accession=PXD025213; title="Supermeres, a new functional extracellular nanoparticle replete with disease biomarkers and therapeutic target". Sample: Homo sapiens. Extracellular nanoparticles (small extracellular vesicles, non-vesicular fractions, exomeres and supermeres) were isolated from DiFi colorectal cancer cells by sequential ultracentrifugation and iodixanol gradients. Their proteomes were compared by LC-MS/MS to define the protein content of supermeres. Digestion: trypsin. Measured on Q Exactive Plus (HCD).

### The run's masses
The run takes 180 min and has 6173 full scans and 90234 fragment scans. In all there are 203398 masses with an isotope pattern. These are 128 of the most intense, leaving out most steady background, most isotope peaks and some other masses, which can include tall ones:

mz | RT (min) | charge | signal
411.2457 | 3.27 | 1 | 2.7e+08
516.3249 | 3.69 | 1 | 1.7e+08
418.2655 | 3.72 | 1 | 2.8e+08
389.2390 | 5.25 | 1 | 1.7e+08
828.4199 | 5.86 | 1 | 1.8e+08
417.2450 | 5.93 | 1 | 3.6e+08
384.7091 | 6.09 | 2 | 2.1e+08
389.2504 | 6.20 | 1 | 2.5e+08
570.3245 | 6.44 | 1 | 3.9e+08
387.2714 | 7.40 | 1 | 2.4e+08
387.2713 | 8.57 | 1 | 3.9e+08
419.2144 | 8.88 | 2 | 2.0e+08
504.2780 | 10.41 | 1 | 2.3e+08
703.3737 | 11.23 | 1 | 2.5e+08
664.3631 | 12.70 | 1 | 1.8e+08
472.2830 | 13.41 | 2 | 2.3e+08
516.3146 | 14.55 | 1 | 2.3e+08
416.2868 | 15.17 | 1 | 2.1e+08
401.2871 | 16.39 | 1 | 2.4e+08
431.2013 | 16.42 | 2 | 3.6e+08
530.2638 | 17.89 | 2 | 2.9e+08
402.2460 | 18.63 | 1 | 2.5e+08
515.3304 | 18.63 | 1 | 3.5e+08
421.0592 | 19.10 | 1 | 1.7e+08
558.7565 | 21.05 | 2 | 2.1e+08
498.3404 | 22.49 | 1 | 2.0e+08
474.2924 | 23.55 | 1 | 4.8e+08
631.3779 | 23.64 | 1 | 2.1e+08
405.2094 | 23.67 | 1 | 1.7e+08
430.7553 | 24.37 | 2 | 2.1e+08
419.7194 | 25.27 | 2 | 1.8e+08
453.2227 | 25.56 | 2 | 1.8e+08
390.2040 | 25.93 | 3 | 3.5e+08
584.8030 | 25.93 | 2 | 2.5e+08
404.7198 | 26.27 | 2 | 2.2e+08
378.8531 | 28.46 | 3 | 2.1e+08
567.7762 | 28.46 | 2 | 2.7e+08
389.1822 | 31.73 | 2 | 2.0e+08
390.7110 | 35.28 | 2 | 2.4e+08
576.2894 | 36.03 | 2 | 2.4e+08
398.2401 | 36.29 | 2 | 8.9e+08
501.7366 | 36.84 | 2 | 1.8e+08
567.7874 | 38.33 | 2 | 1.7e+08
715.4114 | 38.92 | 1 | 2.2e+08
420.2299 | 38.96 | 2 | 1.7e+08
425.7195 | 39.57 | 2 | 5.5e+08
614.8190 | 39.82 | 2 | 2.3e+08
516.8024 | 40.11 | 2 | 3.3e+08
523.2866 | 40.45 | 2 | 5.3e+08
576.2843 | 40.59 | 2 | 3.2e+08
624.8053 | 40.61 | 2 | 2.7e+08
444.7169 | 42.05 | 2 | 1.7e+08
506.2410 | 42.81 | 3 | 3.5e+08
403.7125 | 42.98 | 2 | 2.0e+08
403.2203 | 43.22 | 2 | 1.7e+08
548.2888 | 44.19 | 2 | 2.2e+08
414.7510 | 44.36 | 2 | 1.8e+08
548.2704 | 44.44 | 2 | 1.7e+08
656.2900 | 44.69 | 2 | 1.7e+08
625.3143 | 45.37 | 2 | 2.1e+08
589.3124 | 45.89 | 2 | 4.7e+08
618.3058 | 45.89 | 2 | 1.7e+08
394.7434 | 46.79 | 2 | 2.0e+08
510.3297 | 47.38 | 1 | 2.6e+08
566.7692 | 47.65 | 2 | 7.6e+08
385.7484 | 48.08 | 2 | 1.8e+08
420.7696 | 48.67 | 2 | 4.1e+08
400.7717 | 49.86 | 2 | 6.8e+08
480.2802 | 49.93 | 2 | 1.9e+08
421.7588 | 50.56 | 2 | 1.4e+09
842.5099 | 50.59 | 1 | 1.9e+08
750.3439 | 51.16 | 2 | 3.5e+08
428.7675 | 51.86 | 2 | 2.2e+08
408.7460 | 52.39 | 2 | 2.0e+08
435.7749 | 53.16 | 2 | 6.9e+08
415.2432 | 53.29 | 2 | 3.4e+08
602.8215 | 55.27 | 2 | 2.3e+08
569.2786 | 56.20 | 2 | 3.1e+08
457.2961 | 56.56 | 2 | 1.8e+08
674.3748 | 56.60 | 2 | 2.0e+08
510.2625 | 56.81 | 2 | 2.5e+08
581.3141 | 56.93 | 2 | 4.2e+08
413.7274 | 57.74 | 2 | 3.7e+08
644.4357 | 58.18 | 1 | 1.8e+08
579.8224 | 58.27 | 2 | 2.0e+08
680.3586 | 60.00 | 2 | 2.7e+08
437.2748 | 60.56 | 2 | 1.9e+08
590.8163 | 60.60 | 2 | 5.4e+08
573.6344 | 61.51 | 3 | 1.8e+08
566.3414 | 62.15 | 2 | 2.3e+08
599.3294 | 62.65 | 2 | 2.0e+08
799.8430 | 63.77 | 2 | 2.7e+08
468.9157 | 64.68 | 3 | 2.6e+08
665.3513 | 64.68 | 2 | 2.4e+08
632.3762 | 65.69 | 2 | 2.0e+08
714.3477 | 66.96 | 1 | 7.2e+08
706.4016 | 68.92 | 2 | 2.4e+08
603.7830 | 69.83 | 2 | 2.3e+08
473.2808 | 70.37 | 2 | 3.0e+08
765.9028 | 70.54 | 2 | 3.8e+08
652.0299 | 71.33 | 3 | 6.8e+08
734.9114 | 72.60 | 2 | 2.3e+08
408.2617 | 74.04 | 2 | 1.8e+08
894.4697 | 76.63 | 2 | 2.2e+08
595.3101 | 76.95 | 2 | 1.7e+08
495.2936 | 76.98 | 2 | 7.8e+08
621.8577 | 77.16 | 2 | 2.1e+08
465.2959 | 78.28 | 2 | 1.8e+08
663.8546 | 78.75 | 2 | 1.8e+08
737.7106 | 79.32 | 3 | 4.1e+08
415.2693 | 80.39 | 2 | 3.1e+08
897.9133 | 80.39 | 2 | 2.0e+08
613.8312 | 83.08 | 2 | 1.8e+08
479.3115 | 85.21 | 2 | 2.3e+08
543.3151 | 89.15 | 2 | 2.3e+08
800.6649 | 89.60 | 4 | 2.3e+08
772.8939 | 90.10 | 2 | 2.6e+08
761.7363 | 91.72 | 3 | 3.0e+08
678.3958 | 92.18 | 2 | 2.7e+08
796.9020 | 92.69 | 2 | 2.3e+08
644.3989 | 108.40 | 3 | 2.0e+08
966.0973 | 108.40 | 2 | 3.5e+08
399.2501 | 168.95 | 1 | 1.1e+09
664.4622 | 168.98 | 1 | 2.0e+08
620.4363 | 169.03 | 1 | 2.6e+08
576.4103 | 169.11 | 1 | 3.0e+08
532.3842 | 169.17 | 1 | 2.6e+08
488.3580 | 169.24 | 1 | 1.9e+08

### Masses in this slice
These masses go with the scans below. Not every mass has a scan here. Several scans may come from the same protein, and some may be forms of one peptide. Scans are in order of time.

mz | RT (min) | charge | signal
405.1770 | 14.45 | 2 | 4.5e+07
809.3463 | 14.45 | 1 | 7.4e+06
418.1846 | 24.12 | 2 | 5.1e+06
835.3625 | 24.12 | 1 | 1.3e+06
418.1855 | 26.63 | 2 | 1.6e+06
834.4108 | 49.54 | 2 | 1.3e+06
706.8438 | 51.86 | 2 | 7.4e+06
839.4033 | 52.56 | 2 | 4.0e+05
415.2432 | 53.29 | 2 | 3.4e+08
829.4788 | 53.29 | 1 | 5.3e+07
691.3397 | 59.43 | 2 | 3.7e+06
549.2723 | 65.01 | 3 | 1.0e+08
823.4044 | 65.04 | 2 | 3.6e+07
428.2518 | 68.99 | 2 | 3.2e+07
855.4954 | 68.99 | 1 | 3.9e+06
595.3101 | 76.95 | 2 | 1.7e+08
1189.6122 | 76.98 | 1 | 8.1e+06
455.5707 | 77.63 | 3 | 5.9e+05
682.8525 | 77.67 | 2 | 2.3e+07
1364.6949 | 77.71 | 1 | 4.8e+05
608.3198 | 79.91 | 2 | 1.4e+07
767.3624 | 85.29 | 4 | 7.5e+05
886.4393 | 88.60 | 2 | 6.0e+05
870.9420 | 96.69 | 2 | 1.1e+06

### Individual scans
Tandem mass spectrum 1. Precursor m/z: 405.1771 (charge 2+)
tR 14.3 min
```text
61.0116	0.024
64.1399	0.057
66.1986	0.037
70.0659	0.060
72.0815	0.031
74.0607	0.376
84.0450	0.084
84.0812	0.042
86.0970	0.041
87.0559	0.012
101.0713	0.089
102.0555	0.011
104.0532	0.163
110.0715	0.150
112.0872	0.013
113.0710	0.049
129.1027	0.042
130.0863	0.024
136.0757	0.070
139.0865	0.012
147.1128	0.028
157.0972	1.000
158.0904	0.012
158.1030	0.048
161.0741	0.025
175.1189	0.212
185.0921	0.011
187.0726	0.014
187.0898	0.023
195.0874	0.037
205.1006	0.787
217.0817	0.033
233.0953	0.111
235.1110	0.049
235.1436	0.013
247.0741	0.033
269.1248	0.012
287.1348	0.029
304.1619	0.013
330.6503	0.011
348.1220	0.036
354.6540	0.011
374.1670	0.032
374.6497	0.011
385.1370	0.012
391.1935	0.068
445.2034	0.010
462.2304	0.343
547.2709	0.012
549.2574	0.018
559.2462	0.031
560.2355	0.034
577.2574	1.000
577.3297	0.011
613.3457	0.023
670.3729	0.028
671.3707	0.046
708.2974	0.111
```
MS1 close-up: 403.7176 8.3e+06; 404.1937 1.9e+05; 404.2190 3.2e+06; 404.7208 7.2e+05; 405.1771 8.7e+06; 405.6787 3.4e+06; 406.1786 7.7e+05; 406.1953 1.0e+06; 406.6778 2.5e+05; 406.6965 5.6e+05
Assignments: y1 175.1189, y2 304.1619, y3 391.1935, y4 462.2304, y5 577.2574, y6 708.2974, y6^2 354.6540, b2 233.0953, b3 348.1220, y1-NH3 158.0904, y2-NH3 287.1348, y3-NH3 374.1670, y4-NH3 445.2034, y5-H2O 559.2462, y5-NH3 560.2355, a1 74.0607, a2 205.1006, int(DA) 187.0726, int(SE) 217.0817, int(MD) 247.0741, imm. E-H2O 84.0450, imm. E 102.0555, imm. M 104.0532, imm. R-NH3 112.0872
Possible sequences:
1. TMDASER, 0.99
Protein: Aldehyde dehydrogenase 1A1 (ALDH1A1, P00352)

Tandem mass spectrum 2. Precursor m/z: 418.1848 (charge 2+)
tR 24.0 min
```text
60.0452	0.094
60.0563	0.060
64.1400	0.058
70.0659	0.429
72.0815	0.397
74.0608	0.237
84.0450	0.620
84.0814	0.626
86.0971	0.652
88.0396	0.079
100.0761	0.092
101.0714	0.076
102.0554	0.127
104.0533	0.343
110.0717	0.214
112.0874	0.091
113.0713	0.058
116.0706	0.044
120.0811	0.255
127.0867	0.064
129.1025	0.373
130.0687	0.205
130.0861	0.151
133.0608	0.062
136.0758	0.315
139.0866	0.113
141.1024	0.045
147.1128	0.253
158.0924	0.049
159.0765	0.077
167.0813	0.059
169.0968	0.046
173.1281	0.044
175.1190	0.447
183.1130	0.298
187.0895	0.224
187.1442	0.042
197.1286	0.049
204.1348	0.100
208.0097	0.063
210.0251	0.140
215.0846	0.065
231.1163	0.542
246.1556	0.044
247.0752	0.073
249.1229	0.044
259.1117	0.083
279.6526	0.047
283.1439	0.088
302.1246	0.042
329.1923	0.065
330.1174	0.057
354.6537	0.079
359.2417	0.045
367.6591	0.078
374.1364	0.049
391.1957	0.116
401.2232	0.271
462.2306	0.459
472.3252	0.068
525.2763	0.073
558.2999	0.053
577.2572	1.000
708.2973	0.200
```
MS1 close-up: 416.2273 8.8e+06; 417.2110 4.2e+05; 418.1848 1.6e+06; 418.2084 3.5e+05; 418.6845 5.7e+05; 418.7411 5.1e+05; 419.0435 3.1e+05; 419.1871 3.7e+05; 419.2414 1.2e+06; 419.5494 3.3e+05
Relative to scan 1, the neutral mass is about 26.02 Da heavier. The peaks in common include scan 1's y1, y3, y4, y5, y6 and y6^2. Shifted by that mass: scan 1's b2 to 259.1117, b3 to 374.1364.
Assignments: y1 175.1190, y3 391.1957, y4 462.2306, y5 577.2572, y6 708.2973, y6^2 354.6537, b2 259.1117, b3 374.1364, y1-NH3 158.0924, a1 100.0761, a2 231.1163, imm. S 60.0452, imm. T 74.0608, imm. E-H2O 84.0450, imm. D 88.0396, imm. E 102.0554, imm. M 104.0533, imm. R-NH3 112.0874
Possible sequences:
1. (+26)-TMDASER, 0.85
Protein: Aldehyde dehydrogenase 1A1 (ALDH1A1, P00352)

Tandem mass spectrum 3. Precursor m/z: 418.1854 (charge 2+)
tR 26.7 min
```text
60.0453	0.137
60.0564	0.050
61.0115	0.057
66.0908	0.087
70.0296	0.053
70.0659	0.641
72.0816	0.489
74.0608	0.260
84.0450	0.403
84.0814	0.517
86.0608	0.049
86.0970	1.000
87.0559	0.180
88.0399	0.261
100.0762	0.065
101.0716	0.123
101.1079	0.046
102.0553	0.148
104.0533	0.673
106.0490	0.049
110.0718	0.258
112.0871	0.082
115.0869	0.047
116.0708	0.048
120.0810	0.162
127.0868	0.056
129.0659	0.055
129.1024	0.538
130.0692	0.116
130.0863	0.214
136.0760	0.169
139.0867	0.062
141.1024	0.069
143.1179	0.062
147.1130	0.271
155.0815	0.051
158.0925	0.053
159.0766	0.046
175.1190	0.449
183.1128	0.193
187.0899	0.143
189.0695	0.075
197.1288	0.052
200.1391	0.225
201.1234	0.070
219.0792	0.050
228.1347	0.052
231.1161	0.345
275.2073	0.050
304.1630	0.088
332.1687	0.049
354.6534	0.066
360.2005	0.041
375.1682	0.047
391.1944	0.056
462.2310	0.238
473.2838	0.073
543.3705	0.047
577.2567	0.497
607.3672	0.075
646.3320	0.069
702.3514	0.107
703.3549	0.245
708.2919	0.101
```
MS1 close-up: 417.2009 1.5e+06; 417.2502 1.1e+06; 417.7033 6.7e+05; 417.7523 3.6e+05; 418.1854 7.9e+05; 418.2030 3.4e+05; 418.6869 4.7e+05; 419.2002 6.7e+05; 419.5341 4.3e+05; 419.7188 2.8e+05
The same precursor as scan 2, but 3 min later. Recurring here: that scan's y1, y3, y4, y5, y6 and y6^2.
Assignments: y1 175.1190, y2 304.1630, y3 391.1944, y4 462.2310, y5 577.2567, y6 708.2919, y6^2 354.6534, y1-NH3 158.0925, a1 100.0762, a2 231.1161, imm. S 60.0453, imm. T 74.0608, imm. E-H2O 84.0450, imm. D 88.0399, imm. E 102.0553, imm. M 104.0533, imm. R-NH3 112.0871
Possible sequences:
1. (+26)-TMDASER, 0.85
Protein: Aldehyde dehydrogenase 1A1 (ALDH1A1, P00352)

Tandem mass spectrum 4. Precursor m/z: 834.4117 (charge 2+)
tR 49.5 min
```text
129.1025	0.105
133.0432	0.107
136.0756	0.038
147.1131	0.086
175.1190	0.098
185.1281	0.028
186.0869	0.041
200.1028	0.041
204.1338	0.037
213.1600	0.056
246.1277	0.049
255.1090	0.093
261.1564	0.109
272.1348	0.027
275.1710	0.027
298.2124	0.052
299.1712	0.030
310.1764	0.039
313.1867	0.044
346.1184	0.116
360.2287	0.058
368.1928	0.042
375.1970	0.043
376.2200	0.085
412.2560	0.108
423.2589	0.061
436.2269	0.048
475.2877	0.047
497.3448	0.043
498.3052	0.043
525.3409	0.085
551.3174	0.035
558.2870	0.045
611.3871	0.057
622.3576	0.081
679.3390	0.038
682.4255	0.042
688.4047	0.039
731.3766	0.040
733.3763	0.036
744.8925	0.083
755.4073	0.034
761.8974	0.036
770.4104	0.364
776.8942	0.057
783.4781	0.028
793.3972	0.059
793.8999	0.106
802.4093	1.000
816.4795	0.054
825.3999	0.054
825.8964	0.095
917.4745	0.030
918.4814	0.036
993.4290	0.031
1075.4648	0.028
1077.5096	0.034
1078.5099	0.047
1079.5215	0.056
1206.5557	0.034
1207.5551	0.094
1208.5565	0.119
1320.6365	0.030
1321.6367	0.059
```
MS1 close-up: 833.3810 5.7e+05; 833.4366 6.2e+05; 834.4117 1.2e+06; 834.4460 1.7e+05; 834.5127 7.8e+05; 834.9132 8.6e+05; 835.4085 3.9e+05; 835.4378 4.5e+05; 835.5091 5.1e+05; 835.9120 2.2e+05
Assignments: y1 147.1131, y2 204.1338, y3 261.1564, y4 375.1970, y14^2 776.8942, b2 272.1348, b4 498.3052, b5 611.3871, b6 682.4255, b7 783.4781, y1-H2O 129.1025, y10-CH4SO 993.4290, y14-CH4SO^2 744.8925, b2-NH3 255.1090, b3-NH3 368.1928, precursor-CH4SO^2 802.4093, precursor-H2O^2 825.3999, precursor-NH3^2 825.8964
Possible sequences:
1. DRLLLATM(ox)ESM(ox)NGGK, 0.99
Protein: Aldehyde dehydrogenase 1A1 (ALDH1A1, P00352)

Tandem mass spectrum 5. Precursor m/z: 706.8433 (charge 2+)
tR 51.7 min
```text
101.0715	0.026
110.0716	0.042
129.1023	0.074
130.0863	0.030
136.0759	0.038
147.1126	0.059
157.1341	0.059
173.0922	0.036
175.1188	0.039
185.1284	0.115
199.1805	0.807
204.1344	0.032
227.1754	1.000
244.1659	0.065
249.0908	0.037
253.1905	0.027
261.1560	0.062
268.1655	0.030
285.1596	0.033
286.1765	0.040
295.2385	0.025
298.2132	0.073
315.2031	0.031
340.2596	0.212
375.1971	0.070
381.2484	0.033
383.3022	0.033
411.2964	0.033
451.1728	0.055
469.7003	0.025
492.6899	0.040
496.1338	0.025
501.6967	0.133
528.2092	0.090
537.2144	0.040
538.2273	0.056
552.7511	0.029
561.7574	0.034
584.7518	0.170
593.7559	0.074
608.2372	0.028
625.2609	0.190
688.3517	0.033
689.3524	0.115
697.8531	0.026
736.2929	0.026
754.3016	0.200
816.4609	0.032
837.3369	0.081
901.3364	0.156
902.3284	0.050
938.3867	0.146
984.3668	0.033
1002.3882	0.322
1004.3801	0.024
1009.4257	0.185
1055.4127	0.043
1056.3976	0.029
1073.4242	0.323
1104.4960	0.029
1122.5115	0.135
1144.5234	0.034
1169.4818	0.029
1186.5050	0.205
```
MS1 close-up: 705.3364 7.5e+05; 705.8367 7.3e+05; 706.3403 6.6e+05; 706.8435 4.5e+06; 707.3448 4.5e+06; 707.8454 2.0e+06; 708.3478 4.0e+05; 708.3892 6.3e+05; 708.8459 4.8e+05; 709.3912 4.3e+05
Relative to scan 4, the neutral mass is about 255.14 Da lighter. Shared peaks include scan 4's y1, y2, y3 and y4.
Assignments: y1 147.1126, y2 204.1344, y3 261.1560, y4 375.1971, y5 538.2273, y6 625.2609, y7 754.3016, y8 901.3364, y8^2 451.1728, y9 1002.3882, y9^2 501.6967, y10 1073.4242, y10^2 537.2144, y11 1186.5050, y11^2 593.7559, b2 227.1754, b3 340.2596, b4 411.2964, y1-H2O 129.1023, y1-NH3 130.0863, y6-NH3 608.2372, y7-H2O 736.2929, y8-CH4SO 837.3369, y9-CH4SO 938.3867, y9-H2O 984.3668, y9-CH4SO^2 469.7003, y9-H2O^2 492.6899, y10-CH4SO 1009.4257, y10-H2O 1055.4127, y10-NH3 1056.3976, y10-H2O^2 528.2092, y11-CH4SO 1122.5115, y11-NH3 1169.4818, y11-CH4SO^2 561.7574, y11-H2O^2 584.7518, a2 199.1805, a4 383.3022, int(LA-CO) 157.1341, int(AT) 173.0922, int(LA) 185.1284, int(TM(ox)) 249.0908, int(LAT-H2O) 268.1655, int(LAT) 286.1765, int(LLA) 298.2132
Possible sequences:
1. LLLATM(ox)ESM(diox)NGGK, 0.90
Protein: Aldehyde dehydrogenase 1A1 (ALDH1A1, P00352)

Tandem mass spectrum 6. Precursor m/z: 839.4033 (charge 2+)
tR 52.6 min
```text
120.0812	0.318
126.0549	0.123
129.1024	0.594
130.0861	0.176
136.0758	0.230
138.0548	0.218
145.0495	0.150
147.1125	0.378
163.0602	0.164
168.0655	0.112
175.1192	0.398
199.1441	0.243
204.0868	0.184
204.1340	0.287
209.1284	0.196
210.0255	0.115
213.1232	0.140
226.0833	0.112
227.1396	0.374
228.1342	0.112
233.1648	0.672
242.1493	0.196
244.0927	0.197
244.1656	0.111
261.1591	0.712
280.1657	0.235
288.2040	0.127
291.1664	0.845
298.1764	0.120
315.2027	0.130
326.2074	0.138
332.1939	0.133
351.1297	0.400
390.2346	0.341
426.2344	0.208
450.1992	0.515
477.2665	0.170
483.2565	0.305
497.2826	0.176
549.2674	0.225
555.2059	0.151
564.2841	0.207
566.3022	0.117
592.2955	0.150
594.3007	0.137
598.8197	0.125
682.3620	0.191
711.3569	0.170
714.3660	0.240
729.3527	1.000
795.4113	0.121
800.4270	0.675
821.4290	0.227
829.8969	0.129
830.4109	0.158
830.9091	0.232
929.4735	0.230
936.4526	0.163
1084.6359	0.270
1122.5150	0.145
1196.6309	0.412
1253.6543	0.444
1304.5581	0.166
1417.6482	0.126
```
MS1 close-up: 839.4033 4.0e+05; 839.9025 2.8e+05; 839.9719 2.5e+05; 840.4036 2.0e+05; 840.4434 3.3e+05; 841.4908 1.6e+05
Assignments: y1 147.1125, y2 204.1340, y3 291.1664, y4 390.2346, y5 477.2665, y6 592.2955, y7 729.3527, y11 1304.5581, b2 261.1591, y1-H2O 129.1024, y1-NH3 130.0861, a2 233.1648, imm. F 120.0812
Possible sequences:
1. IFINNEW(diox)HDSVSGK, 0.85
Protein: Aldehyde dehydrogenase 1A1 (ALDH1A1, P00352)

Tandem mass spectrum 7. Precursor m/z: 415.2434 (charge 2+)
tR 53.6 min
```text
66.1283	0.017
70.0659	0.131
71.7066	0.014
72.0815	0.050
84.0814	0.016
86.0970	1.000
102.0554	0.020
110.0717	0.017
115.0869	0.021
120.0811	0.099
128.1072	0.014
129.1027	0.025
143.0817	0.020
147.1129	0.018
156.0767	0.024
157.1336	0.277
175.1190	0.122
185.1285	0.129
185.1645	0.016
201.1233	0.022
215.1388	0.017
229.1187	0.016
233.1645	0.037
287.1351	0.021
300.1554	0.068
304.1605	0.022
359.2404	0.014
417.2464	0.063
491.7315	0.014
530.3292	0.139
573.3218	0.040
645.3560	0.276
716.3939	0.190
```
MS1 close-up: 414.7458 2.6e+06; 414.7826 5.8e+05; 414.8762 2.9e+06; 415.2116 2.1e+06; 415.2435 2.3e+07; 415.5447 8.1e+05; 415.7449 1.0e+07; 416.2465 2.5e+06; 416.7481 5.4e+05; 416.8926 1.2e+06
Assignments: y1 175.1190, y2 304.1605, y3 417.2464, y4 530.3292, y5 645.3560, y6 716.3939, b2 185.1285, b3 300.1554, y2-NH3 287.1351, a2 157.1336, int(DL-CO) 201.1233, int(DL) 229.1187, imm. L/I 86.0970, imm. E 102.0554
Possible sequences:
1. LADLIER, 0.99
Protein: Aldehyde dehydrogenase 1A1 (ALDH1A1, P00352) (or a close relative)

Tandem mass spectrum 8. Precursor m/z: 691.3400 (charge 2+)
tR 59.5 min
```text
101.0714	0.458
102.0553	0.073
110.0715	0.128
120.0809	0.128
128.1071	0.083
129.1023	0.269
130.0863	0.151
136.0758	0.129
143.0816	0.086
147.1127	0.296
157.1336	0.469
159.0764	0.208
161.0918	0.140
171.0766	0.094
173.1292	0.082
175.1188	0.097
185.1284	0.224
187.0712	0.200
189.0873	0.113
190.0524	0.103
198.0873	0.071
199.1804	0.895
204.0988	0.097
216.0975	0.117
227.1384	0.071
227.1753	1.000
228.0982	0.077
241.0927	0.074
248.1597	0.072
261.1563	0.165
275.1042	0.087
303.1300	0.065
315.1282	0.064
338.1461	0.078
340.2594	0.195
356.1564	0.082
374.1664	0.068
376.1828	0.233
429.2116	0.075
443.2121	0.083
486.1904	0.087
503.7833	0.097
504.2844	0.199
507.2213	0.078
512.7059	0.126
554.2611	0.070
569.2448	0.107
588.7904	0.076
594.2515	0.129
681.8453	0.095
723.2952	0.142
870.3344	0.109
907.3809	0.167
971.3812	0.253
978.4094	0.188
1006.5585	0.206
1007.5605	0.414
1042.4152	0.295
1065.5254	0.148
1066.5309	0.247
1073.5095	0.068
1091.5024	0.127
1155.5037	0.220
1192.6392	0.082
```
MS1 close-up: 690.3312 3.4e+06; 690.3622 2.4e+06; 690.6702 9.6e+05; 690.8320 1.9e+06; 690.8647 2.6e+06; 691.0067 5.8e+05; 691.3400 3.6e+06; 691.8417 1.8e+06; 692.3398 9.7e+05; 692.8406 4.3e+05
Relative to scan 5, the neutral mass is about 31.01 Da lighter. The peaks in common include that scan's b2, b3, y1 and y3. Shifted by that mass: that scan's y5 to 507.2213, y6 to 594.2515, y7 to 723.2952, y8 to 870.3344, y9 to 971.3812.
Assignments: y1 147.1127, y3 261.1563, y4 376.1828, y5 507.2213, y6 594.2515, y7 723.2952, y8 870.3344, y9 971.3812, y9^2 486.1904, y10 1042.4152, y11 1155.5037, b2 227.1753, b3 340.2594, y1-H2O 129.1023, y1-NH3 130.0863, y9-CH4SO 907.3809, y10-H2O^2 512.7059, y11-CH4SO 1091.5024, y11-H2O^2 569.2448, a2 199.1804, int(LA-CO) 157.1336, int(LA) 185.1284, imm. E 102.0553
Possible sequences:
1. LLLATM(ox)ESMN(deam)GGK, 0.99
Protein: Aldehyde dehydrogenase 1A1 (ALDH1A1, P00352)

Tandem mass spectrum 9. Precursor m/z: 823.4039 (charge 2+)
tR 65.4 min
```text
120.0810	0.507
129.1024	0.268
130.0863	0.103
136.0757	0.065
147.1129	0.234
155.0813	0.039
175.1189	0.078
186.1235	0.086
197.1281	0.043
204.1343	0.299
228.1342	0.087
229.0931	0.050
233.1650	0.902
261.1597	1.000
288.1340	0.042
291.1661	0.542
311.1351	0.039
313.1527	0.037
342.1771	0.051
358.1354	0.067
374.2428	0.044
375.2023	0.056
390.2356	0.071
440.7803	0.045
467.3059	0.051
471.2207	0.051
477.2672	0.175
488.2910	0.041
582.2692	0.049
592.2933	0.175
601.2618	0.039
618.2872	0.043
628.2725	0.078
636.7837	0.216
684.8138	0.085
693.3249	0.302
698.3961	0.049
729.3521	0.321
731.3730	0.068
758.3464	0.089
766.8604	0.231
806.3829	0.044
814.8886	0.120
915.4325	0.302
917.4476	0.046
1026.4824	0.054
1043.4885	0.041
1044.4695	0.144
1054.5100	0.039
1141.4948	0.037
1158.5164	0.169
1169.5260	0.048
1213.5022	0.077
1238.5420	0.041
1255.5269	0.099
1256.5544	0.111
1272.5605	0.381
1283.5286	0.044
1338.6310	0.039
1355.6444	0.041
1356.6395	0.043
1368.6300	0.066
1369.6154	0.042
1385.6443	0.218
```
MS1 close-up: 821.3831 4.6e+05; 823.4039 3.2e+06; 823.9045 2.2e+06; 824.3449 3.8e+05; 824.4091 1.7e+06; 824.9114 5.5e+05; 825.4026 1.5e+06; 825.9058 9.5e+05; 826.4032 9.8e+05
Relative to scan 6, the neutral mass is about 32.00 Da lighter. Recurring here: that scan's b2, y1, y2, y3, y4, y5, y6 and y7. Moved by the same mass: that scan's y11 to 1272.5605.
Assignments: y1 147.1129, y2 204.1343, y3 291.1661, y4 390.2356, y5 477.2672, y6 592.2933, y7 729.3521, y8 915.4325, y9 1044.4695, y10 1158.5164, y11 1272.5605, y11^2 636.7837, y12 1385.6443, y12^2 693.3249, y13^2 766.8604, b2 261.1597, b3 374.2428, b4 488.2910, b6 731.3730, b7 917.4476, b8 1054.5100, b11 1355.6444, y1-H2O 129.1024, y1-NH3 130.0863, y2-H2O 186.1235, y10-NH3 1141.4948, y11-NH3 1255.5269, y11-NH3^2 628.2725, y12-NH3^2 684.8138, y13-NH3^2 758.3464, a2 233.1650, precursor-NH3^2 814.8886, int(IN) 228.1342, int(NN) 229.0931, int(INN) 342.1771, int(NNE) 358.1354, int(FIN) 375.2023, int(INNE) 471.2207, imm. F 120.0810, b11 iso1 1356.6395
Possible sequences:
1. IFINNEWHDSVSGK, 0.99
Protein: Aldehyde dehydrogenase 1A1 (ALDH1A1, P00352)

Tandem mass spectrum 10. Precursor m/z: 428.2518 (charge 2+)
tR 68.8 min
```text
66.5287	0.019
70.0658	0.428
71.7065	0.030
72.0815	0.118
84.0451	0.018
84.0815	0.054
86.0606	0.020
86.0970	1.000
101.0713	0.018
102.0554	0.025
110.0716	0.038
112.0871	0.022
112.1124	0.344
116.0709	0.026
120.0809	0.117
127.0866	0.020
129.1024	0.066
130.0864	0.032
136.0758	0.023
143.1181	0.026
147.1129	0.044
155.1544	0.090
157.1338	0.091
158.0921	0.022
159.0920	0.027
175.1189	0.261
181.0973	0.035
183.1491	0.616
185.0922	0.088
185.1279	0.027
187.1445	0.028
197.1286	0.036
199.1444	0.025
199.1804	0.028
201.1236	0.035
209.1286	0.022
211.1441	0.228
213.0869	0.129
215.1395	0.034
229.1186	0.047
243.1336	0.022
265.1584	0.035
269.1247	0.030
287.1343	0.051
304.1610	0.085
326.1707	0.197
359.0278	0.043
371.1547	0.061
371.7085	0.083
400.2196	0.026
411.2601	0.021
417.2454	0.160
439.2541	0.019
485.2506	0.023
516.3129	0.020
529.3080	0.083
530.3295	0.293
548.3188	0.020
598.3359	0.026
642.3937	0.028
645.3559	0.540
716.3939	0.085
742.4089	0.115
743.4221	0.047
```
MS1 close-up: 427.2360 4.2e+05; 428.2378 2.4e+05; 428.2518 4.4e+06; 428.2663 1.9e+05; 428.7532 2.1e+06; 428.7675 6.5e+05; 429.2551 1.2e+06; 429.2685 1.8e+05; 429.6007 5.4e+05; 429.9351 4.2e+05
Against scan 7, this peptide measures about 26.02 Da heavier. Shared peaks include scan 7's y1, y2, y3, y4, y5 and y6. Shifted by that mass: that scan's b2 to 211.1441, b3 to 326.1707.
Assignments: y1 175.1189, y2 304.1610, y3 417.2454, y4 530.3295, y5 645.3559, y6 716.3939, b2 211.1441, b3 326.1707, b4 439.2541, y1-NH3 158.0921, y2-NH3 287.1343, y3-NH3 400.2196, a1 112.1124, a2 183.1491, a4 411.2601, int(DL-CO) 201.1236, int(IE-CO) 215.1395, int(DL) 229.1186, int(IE) 243.1336, imm. E-H2O 84.0451, imm. L/I 86.0970, imm. E 102.0554, imm. R-NH3 112.0871
Possible sequences:
1. (+26)-LADLIER, 0.85
Protein: Aldehyde dehydrogenase 1A1 (ALDH1A1, P00352) (or a close relative)

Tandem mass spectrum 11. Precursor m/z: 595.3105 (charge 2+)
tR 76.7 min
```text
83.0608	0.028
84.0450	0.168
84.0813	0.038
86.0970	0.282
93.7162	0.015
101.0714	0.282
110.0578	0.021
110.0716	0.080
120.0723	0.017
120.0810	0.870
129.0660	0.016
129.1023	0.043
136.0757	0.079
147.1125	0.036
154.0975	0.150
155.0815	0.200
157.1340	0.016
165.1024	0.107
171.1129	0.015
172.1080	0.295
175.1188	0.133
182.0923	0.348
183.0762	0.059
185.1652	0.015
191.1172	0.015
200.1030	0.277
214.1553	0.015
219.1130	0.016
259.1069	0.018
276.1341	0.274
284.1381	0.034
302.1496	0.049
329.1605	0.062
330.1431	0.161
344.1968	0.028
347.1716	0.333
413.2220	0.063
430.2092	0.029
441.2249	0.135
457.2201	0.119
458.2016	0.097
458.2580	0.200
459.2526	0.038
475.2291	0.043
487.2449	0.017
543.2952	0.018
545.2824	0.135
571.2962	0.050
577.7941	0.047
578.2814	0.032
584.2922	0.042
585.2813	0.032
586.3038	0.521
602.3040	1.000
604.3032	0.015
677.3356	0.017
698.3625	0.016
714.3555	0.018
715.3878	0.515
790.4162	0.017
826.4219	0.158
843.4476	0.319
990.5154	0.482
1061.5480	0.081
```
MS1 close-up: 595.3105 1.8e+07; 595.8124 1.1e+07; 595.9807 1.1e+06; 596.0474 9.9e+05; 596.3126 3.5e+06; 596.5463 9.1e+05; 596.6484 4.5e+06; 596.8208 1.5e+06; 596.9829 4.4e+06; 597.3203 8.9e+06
Assignments: y1 175.1188, y4 545.2824, y5 602.3040, y6 715.3878, y7 843.4476, y8 990.5154, y9 1061.5480, b2 200.1030, b3 347.1716, b4 475.2291, y3-NH3 441.2249, y5-H2O 584.2922, y5-NH3 585.2813, y6-NH3 698.3625, y7-NH3 826.4219, y7-H2O^2 413.2220, y8-NH3^2 487.2449, b2-H2O 182.0923, b2-NH3 183.0762, b3-H2O 329.1605, b3-NH3 330.1431, b4-H2O 457.2201, b4-NH3 458.2016, b7-H2O 714.3555, a1 101.0714, a2 172.1080, precursor-H2O^2 586.3038, int(IG) 171.1129, int(AF-CO) 191.1172, int(AF) 219.1130, int(FQ) 276.1341, int(PW) 284.1381, imm. Q-NH3 84.0450, imm. L/I 86.0970, imm. F 120.0810
Possible sequences:
1. QAFQIGSPWR, 0.99
Protein: Aldehyde dehydrogenase 1A1 (ALDH1A1, P00352)

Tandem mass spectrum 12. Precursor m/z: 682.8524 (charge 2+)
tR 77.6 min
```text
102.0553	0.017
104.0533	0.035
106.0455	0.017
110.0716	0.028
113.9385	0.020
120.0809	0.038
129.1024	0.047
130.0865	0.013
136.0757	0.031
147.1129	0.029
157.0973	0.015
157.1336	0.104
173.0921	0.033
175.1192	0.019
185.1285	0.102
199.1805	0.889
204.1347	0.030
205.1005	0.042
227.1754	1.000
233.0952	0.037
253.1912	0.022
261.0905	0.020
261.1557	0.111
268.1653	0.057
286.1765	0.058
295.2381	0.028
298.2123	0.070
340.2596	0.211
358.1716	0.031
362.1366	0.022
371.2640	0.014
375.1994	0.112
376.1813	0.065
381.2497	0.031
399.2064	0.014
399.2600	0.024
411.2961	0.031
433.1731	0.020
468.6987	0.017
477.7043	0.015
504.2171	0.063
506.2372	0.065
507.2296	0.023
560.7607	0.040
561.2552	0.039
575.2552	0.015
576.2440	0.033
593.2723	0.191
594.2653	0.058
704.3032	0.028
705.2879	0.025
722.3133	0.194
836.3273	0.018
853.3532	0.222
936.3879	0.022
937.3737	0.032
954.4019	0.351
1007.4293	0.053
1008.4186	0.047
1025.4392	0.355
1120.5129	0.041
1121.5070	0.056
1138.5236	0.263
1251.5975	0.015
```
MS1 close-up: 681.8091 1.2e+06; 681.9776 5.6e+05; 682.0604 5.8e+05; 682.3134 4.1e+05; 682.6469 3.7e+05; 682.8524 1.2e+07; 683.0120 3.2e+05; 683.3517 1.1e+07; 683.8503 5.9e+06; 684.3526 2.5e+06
Compared with scan 8, the neutral mass is about 16.98 Da lighter. The peaks in common include scan 8's b2, b3, y1 and y3. Shifted by that mass, divided by the ion's charge: scan 8's y8 to 853.3532, y9 to 954.4019, y9^2 to 477.7043, y10 to 1025.4392, y11 to 1138.5236.
Assignments: y1 147.1129, y2 204.1347, y3 261.1557, y4 375.1994, y5 506.2372, y6 593.2723, y7 722.3133, y8 853.3532, y9 954.4019, y9^2 477.7043, y10 1025.4392, y11 1138.5236, y12 1251.5975, b2 227.1754, b3 340.2596, b4 411.2961, y1-H2O 129.1024, y1-NH3 130.0865, y4-NH3 358.1716, y6-H2O 575.2552, y6-NH3 576.2440, y7-H2O 704.3032, y7-NH3 705.2879, y8-NH3 836.3273, y9-H2O 936.3879, y9-NH3 937.3737, y9-H2O^2 468.6987, y10-H2O 1007.4293, y10-NH3 1008.4186, y10-H2O^2 504.2171, y11-H2O 1120.5129, y11-NH3 1121.5070, y11-H2O^2 560.7607, y11-NH3^2 561.2552, a2 199.1805, int(LA-CO) 157.1336, int(AT) 173.0921, int(LA) 185.1285, int(TM-CO) 205.1005, int(TM) 233.0952, int(ME) 261.0905, int(LAT-H2O) 268.1653, int(LAT) 286.1765, int(LLA) 298.2123, int(TME) 362.1366, int(LLAT) 399.2600, int(ATME) 433.1731, imm. E 102.0553, imm. M 104.0533
Possible sequences:
1. LLLATMESMNGGK, 0.99
Protein: Aldehyde dehydrogenase 1A1 (ALDH1A1, P00352)

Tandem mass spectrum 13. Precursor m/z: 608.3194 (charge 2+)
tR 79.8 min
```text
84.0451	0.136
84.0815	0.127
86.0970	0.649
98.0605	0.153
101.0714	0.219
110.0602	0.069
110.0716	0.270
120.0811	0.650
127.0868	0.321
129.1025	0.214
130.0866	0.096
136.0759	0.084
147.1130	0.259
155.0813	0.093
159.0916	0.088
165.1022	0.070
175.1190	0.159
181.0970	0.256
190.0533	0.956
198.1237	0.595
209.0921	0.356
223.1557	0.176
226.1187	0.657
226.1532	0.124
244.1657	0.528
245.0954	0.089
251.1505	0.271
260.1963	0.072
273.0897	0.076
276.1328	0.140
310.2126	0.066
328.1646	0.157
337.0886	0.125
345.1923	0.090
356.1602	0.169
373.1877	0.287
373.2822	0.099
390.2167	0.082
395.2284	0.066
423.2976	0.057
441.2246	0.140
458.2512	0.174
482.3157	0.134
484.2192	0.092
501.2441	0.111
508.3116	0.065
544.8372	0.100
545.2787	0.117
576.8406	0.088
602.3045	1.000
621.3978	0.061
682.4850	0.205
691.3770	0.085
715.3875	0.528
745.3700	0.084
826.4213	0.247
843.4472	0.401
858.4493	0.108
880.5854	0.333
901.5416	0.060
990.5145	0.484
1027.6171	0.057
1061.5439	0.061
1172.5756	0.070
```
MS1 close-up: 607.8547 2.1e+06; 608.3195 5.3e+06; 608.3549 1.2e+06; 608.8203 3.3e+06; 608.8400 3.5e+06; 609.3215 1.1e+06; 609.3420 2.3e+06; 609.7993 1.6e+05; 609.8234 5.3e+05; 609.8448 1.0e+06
Against scan 11, this peptide measures about 26.02 Da heavier. Shared peaks include that scan's y1, y4, y5, y6, y7, y8 and y9. Moved by the same mass: that scan's b2 to 226.1187, b3 to 373.1877, b4 to 501.2441.
Assignments: y1 175.1190, y3 458.2512, y4 545.2787, y5 602.3045, y6 715.3875, y7 843.4472, y8 990.5145, y9 1061.5439, b1 155.0813, b2 226.1187, b3 373.1877, b4 501.2441, y3-NH3 441.2246, y7-NH3 826.4213, b2-NH3 209.0921, b3-NH3 356.1602, b4-NH3 484.2192, a1 127.0868, a2 198.1237, a3 345.1923, int(FQ) 276.1328, imm. Q-NH3 84.0451, imm. L/I 86.0970, imm. Q 101.0714, imm. F 120.0811, imm. W 159.0916
Possible sequences:
1. (+26)-QAFQIGSPWR, 0.85
Protein: Aldehyde dehydrogenase 1A1 (ALDH1A1, P00352)

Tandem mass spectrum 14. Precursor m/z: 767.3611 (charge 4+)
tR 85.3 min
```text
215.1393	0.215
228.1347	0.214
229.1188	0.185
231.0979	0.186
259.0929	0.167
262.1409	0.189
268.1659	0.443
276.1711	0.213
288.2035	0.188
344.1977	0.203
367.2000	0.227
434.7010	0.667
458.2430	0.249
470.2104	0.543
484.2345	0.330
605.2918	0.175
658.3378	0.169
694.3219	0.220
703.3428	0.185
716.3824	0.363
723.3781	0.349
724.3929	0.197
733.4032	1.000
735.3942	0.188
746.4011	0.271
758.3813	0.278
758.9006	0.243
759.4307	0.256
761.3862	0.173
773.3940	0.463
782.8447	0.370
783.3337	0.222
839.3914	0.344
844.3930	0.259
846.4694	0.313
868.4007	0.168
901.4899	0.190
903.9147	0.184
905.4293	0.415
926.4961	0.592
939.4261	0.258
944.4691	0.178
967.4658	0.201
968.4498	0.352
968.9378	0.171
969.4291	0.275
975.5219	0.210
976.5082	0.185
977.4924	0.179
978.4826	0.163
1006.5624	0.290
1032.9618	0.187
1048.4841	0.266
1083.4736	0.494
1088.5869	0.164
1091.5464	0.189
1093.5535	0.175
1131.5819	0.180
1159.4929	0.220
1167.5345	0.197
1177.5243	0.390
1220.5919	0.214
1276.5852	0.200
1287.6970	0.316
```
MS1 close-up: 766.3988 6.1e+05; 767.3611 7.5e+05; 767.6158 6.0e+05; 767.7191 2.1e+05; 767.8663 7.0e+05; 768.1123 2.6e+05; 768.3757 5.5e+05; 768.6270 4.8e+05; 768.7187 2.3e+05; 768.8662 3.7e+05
Assignments: y2 262.1409, y8 905.4293, y9 1048.4841, y10 1177.5243, y11 1276.5852, y13^2 782.8447, y14^2 839.3914, y15^2 903.9147, y17^2 1032.9618, y18^2 1083.4736, b2 276.1711, b6 733.4032, b6^2 367.2000, b8 901.4899, b10 1131.5819, b20^2 1167.5345, y10-H2O 1159.4929, y12-NH3^2 694.3219, b4-NH3^2 228.1347, b6-NH3 716.3824, int(FPV) 344.1977, int(PVFN) 458.2430
Possible sequences:
1. KFPVFNPATEEELC(cam)QVEE(me)GDKEDVDK, 0.80
2. KFPVFNPATEEELC(cam)QVE(me)EGDKEDVDK, 0.05
Protein: Aldehyde dehydrogenase 1A1 (ALDH1A1, P00352)

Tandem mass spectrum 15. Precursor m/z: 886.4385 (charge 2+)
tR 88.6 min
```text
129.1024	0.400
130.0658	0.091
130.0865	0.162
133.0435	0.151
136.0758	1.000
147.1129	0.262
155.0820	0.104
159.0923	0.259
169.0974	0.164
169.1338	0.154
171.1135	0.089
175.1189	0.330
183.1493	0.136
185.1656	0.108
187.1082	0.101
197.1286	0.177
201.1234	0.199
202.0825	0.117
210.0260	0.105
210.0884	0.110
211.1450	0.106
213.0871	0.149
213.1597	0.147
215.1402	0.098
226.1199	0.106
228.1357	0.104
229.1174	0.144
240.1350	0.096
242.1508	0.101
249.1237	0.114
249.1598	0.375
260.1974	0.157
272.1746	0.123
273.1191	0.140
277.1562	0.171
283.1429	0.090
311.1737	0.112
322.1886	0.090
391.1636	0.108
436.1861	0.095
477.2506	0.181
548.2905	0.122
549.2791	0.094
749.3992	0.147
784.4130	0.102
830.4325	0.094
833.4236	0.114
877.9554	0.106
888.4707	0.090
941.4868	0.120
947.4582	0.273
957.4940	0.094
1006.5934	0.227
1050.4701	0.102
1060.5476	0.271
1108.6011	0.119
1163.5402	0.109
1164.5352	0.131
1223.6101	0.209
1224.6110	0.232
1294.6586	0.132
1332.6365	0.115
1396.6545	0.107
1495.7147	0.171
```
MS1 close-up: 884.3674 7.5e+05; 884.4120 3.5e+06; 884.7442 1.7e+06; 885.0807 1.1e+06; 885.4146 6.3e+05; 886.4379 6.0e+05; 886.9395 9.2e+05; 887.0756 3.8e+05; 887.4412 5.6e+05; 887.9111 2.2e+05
Assignments: y1 147.1129, y2 260.1974, y4 477.2506, y5 548.2905, y7 833.4236, y8 947.4582, y9 1060.5476, y10 1223.6101, y11 1294.6586, y13 1495.7147, b2 277.1562, b10 1224.6110, y1-H2O 129.1024, y1-NH3 130.0865, a2 249.1598, int(LAG) 242.1508, int(SNA) 273.1191, int(YSNA) 436.1861, imm. C(cam) 133.0435, imm. Y 136.0758
Possible sequences:
1. LYSNAYLND(cam)LAGC(cam)IK, 0.75
Protein: Aldehyde dehydrogenase 1A1 (ALDH1A1, P00352), if the peptide is right

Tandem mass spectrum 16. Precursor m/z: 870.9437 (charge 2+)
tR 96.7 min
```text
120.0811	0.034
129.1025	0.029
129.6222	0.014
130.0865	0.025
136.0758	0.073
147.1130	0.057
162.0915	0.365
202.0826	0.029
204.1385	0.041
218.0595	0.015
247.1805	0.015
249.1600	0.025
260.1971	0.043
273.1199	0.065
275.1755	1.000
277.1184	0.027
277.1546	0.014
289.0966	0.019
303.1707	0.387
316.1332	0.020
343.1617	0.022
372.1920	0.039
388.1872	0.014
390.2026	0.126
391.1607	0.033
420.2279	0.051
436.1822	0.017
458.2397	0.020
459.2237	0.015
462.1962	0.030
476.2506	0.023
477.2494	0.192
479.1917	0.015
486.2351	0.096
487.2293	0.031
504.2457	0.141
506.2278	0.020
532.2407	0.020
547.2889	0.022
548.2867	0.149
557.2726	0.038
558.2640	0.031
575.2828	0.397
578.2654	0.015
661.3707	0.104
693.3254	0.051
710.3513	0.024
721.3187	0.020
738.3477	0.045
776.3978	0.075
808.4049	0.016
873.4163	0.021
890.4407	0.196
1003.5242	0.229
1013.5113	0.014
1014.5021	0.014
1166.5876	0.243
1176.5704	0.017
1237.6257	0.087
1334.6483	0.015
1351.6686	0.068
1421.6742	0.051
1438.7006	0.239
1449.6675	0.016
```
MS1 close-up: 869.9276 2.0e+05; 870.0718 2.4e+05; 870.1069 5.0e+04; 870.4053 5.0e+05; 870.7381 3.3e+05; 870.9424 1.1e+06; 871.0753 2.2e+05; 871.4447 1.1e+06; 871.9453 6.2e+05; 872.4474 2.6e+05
Assignments: y1 147.1130, y2 260.1971, y3 420.2279, y4 477.2494, y5 548.2867, y6 661.3707, y7 776.3978, y8 890.4407, y9 1003.5242, y10 1166.5876, y11 1237.6257, y12 1351.6686, y13 1438.7006, b2 303.1707, b3 390.2026, b4 504.2457, b5 575.2828, b6 738.3477, y1-H2O 129.1025, y1-NH3 130.0865, y8-NH3 873.4163, y12-NH3 1334.6483, y13-NH3 1421.6742, b3-H2O 372.1920, b4-H2O 486.2351, b5-H2O 557.2726, b6-NH3 721.3187, a2 275.1755, a4 476.2506, a5 547.2889, a6 710.3513, int(SN) 202.0826, int(GC(cam)) 218.0595, int(YL-CO) 249.1600, int(SNA) 273.1199, int(YL) 277.1546, int(AGC(cam)) 289.0966, int(LND) 343.1617, int(YSNA) 436.1822, int(YLND) 506.2278, imm. Y 136.0758
Possible sequences:
1. (+26)-LYSNAYLNDLAGC(cam)IK, 0.80
Protein: Aldehyde dehydrogenase 1A1 (ALDH1A1, P00352), if the peptide is right

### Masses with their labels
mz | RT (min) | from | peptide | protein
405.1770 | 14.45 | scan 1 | TMDASER | ALDH1A1
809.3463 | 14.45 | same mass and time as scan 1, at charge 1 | TMDASER | ALDH1A1
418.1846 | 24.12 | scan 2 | (+26)-TMDASER | ALDH1A1
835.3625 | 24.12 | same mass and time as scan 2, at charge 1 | (+26)-TMDASER | ALDH1A1
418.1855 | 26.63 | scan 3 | (+26)-TMDASER | ALDH1A1
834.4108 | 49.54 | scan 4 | DRLLLATM(ox)ESM(ox)NGGK | ALDH1A1
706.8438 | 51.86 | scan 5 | LLLATM(ox)ESM(diox)NGGK | ALDH1A1
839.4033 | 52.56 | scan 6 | IFINNEW(diox)HDSVSGK | ALDH1A1
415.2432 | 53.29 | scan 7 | LADLIER | ALDH1A1 (or a close relative)
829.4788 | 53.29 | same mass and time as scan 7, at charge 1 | LADLIER | ALDH1A1 (or a close relative)
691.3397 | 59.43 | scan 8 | LLLATM(ox)ESMN(deam)GGK | ALDH1A1
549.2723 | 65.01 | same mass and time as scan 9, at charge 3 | IFINNEWHDSVSGK | ALDH1A1
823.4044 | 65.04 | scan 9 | IFINNEWHDSVSGK | ALDH1A1
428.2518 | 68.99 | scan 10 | (+26)-LADLIER | ALDH1A1 (or a close relative)
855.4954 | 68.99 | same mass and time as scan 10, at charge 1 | (+26)-LADLIER | ALDH1A1 (or a close relative)
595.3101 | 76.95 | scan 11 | QAFQIGSPWR | ALDH1A1
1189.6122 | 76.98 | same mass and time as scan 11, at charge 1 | QAFQIGSPWR | ALDH1A1
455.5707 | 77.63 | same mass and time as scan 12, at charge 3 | LLLATMESMNGGK | ALDH1A1
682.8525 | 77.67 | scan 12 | LLLATMESMNGGK | ALDH1A1
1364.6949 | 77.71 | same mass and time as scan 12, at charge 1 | LLLATMESMNGGK | ALDH1A1
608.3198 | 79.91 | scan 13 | (+26)-QAFQIGSPWR | ALDH1A1
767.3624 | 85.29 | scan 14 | KFPVFNPATEEELC(cam)QVEE(me)GDKEDVDK (site uncertain) | ALDH1A1
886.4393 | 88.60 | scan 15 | LYSNAYLND(cam)LAGC(cam)IK (uncertain) | ALDH1A1, if the peptide is right
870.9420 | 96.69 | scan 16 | (+26)-LYSNAYLNDLAGC(cam)IK (uncertain) | ALDH1A1, if the peptide is right

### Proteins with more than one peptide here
- Scans 1, 2, 3, 4, 5, 6, 7, 8, 9, 10, 11, 12, 13 and 14: 7 peptides of Aldehyde dehydrogenase 1A1 (ALDH1A1, P00352). These scans cover residues 23-62, 69-85 and 92-113 of its 501 residues. 1 of the peptides could also come from a close relative. Scans 15 and 16 may belong here too.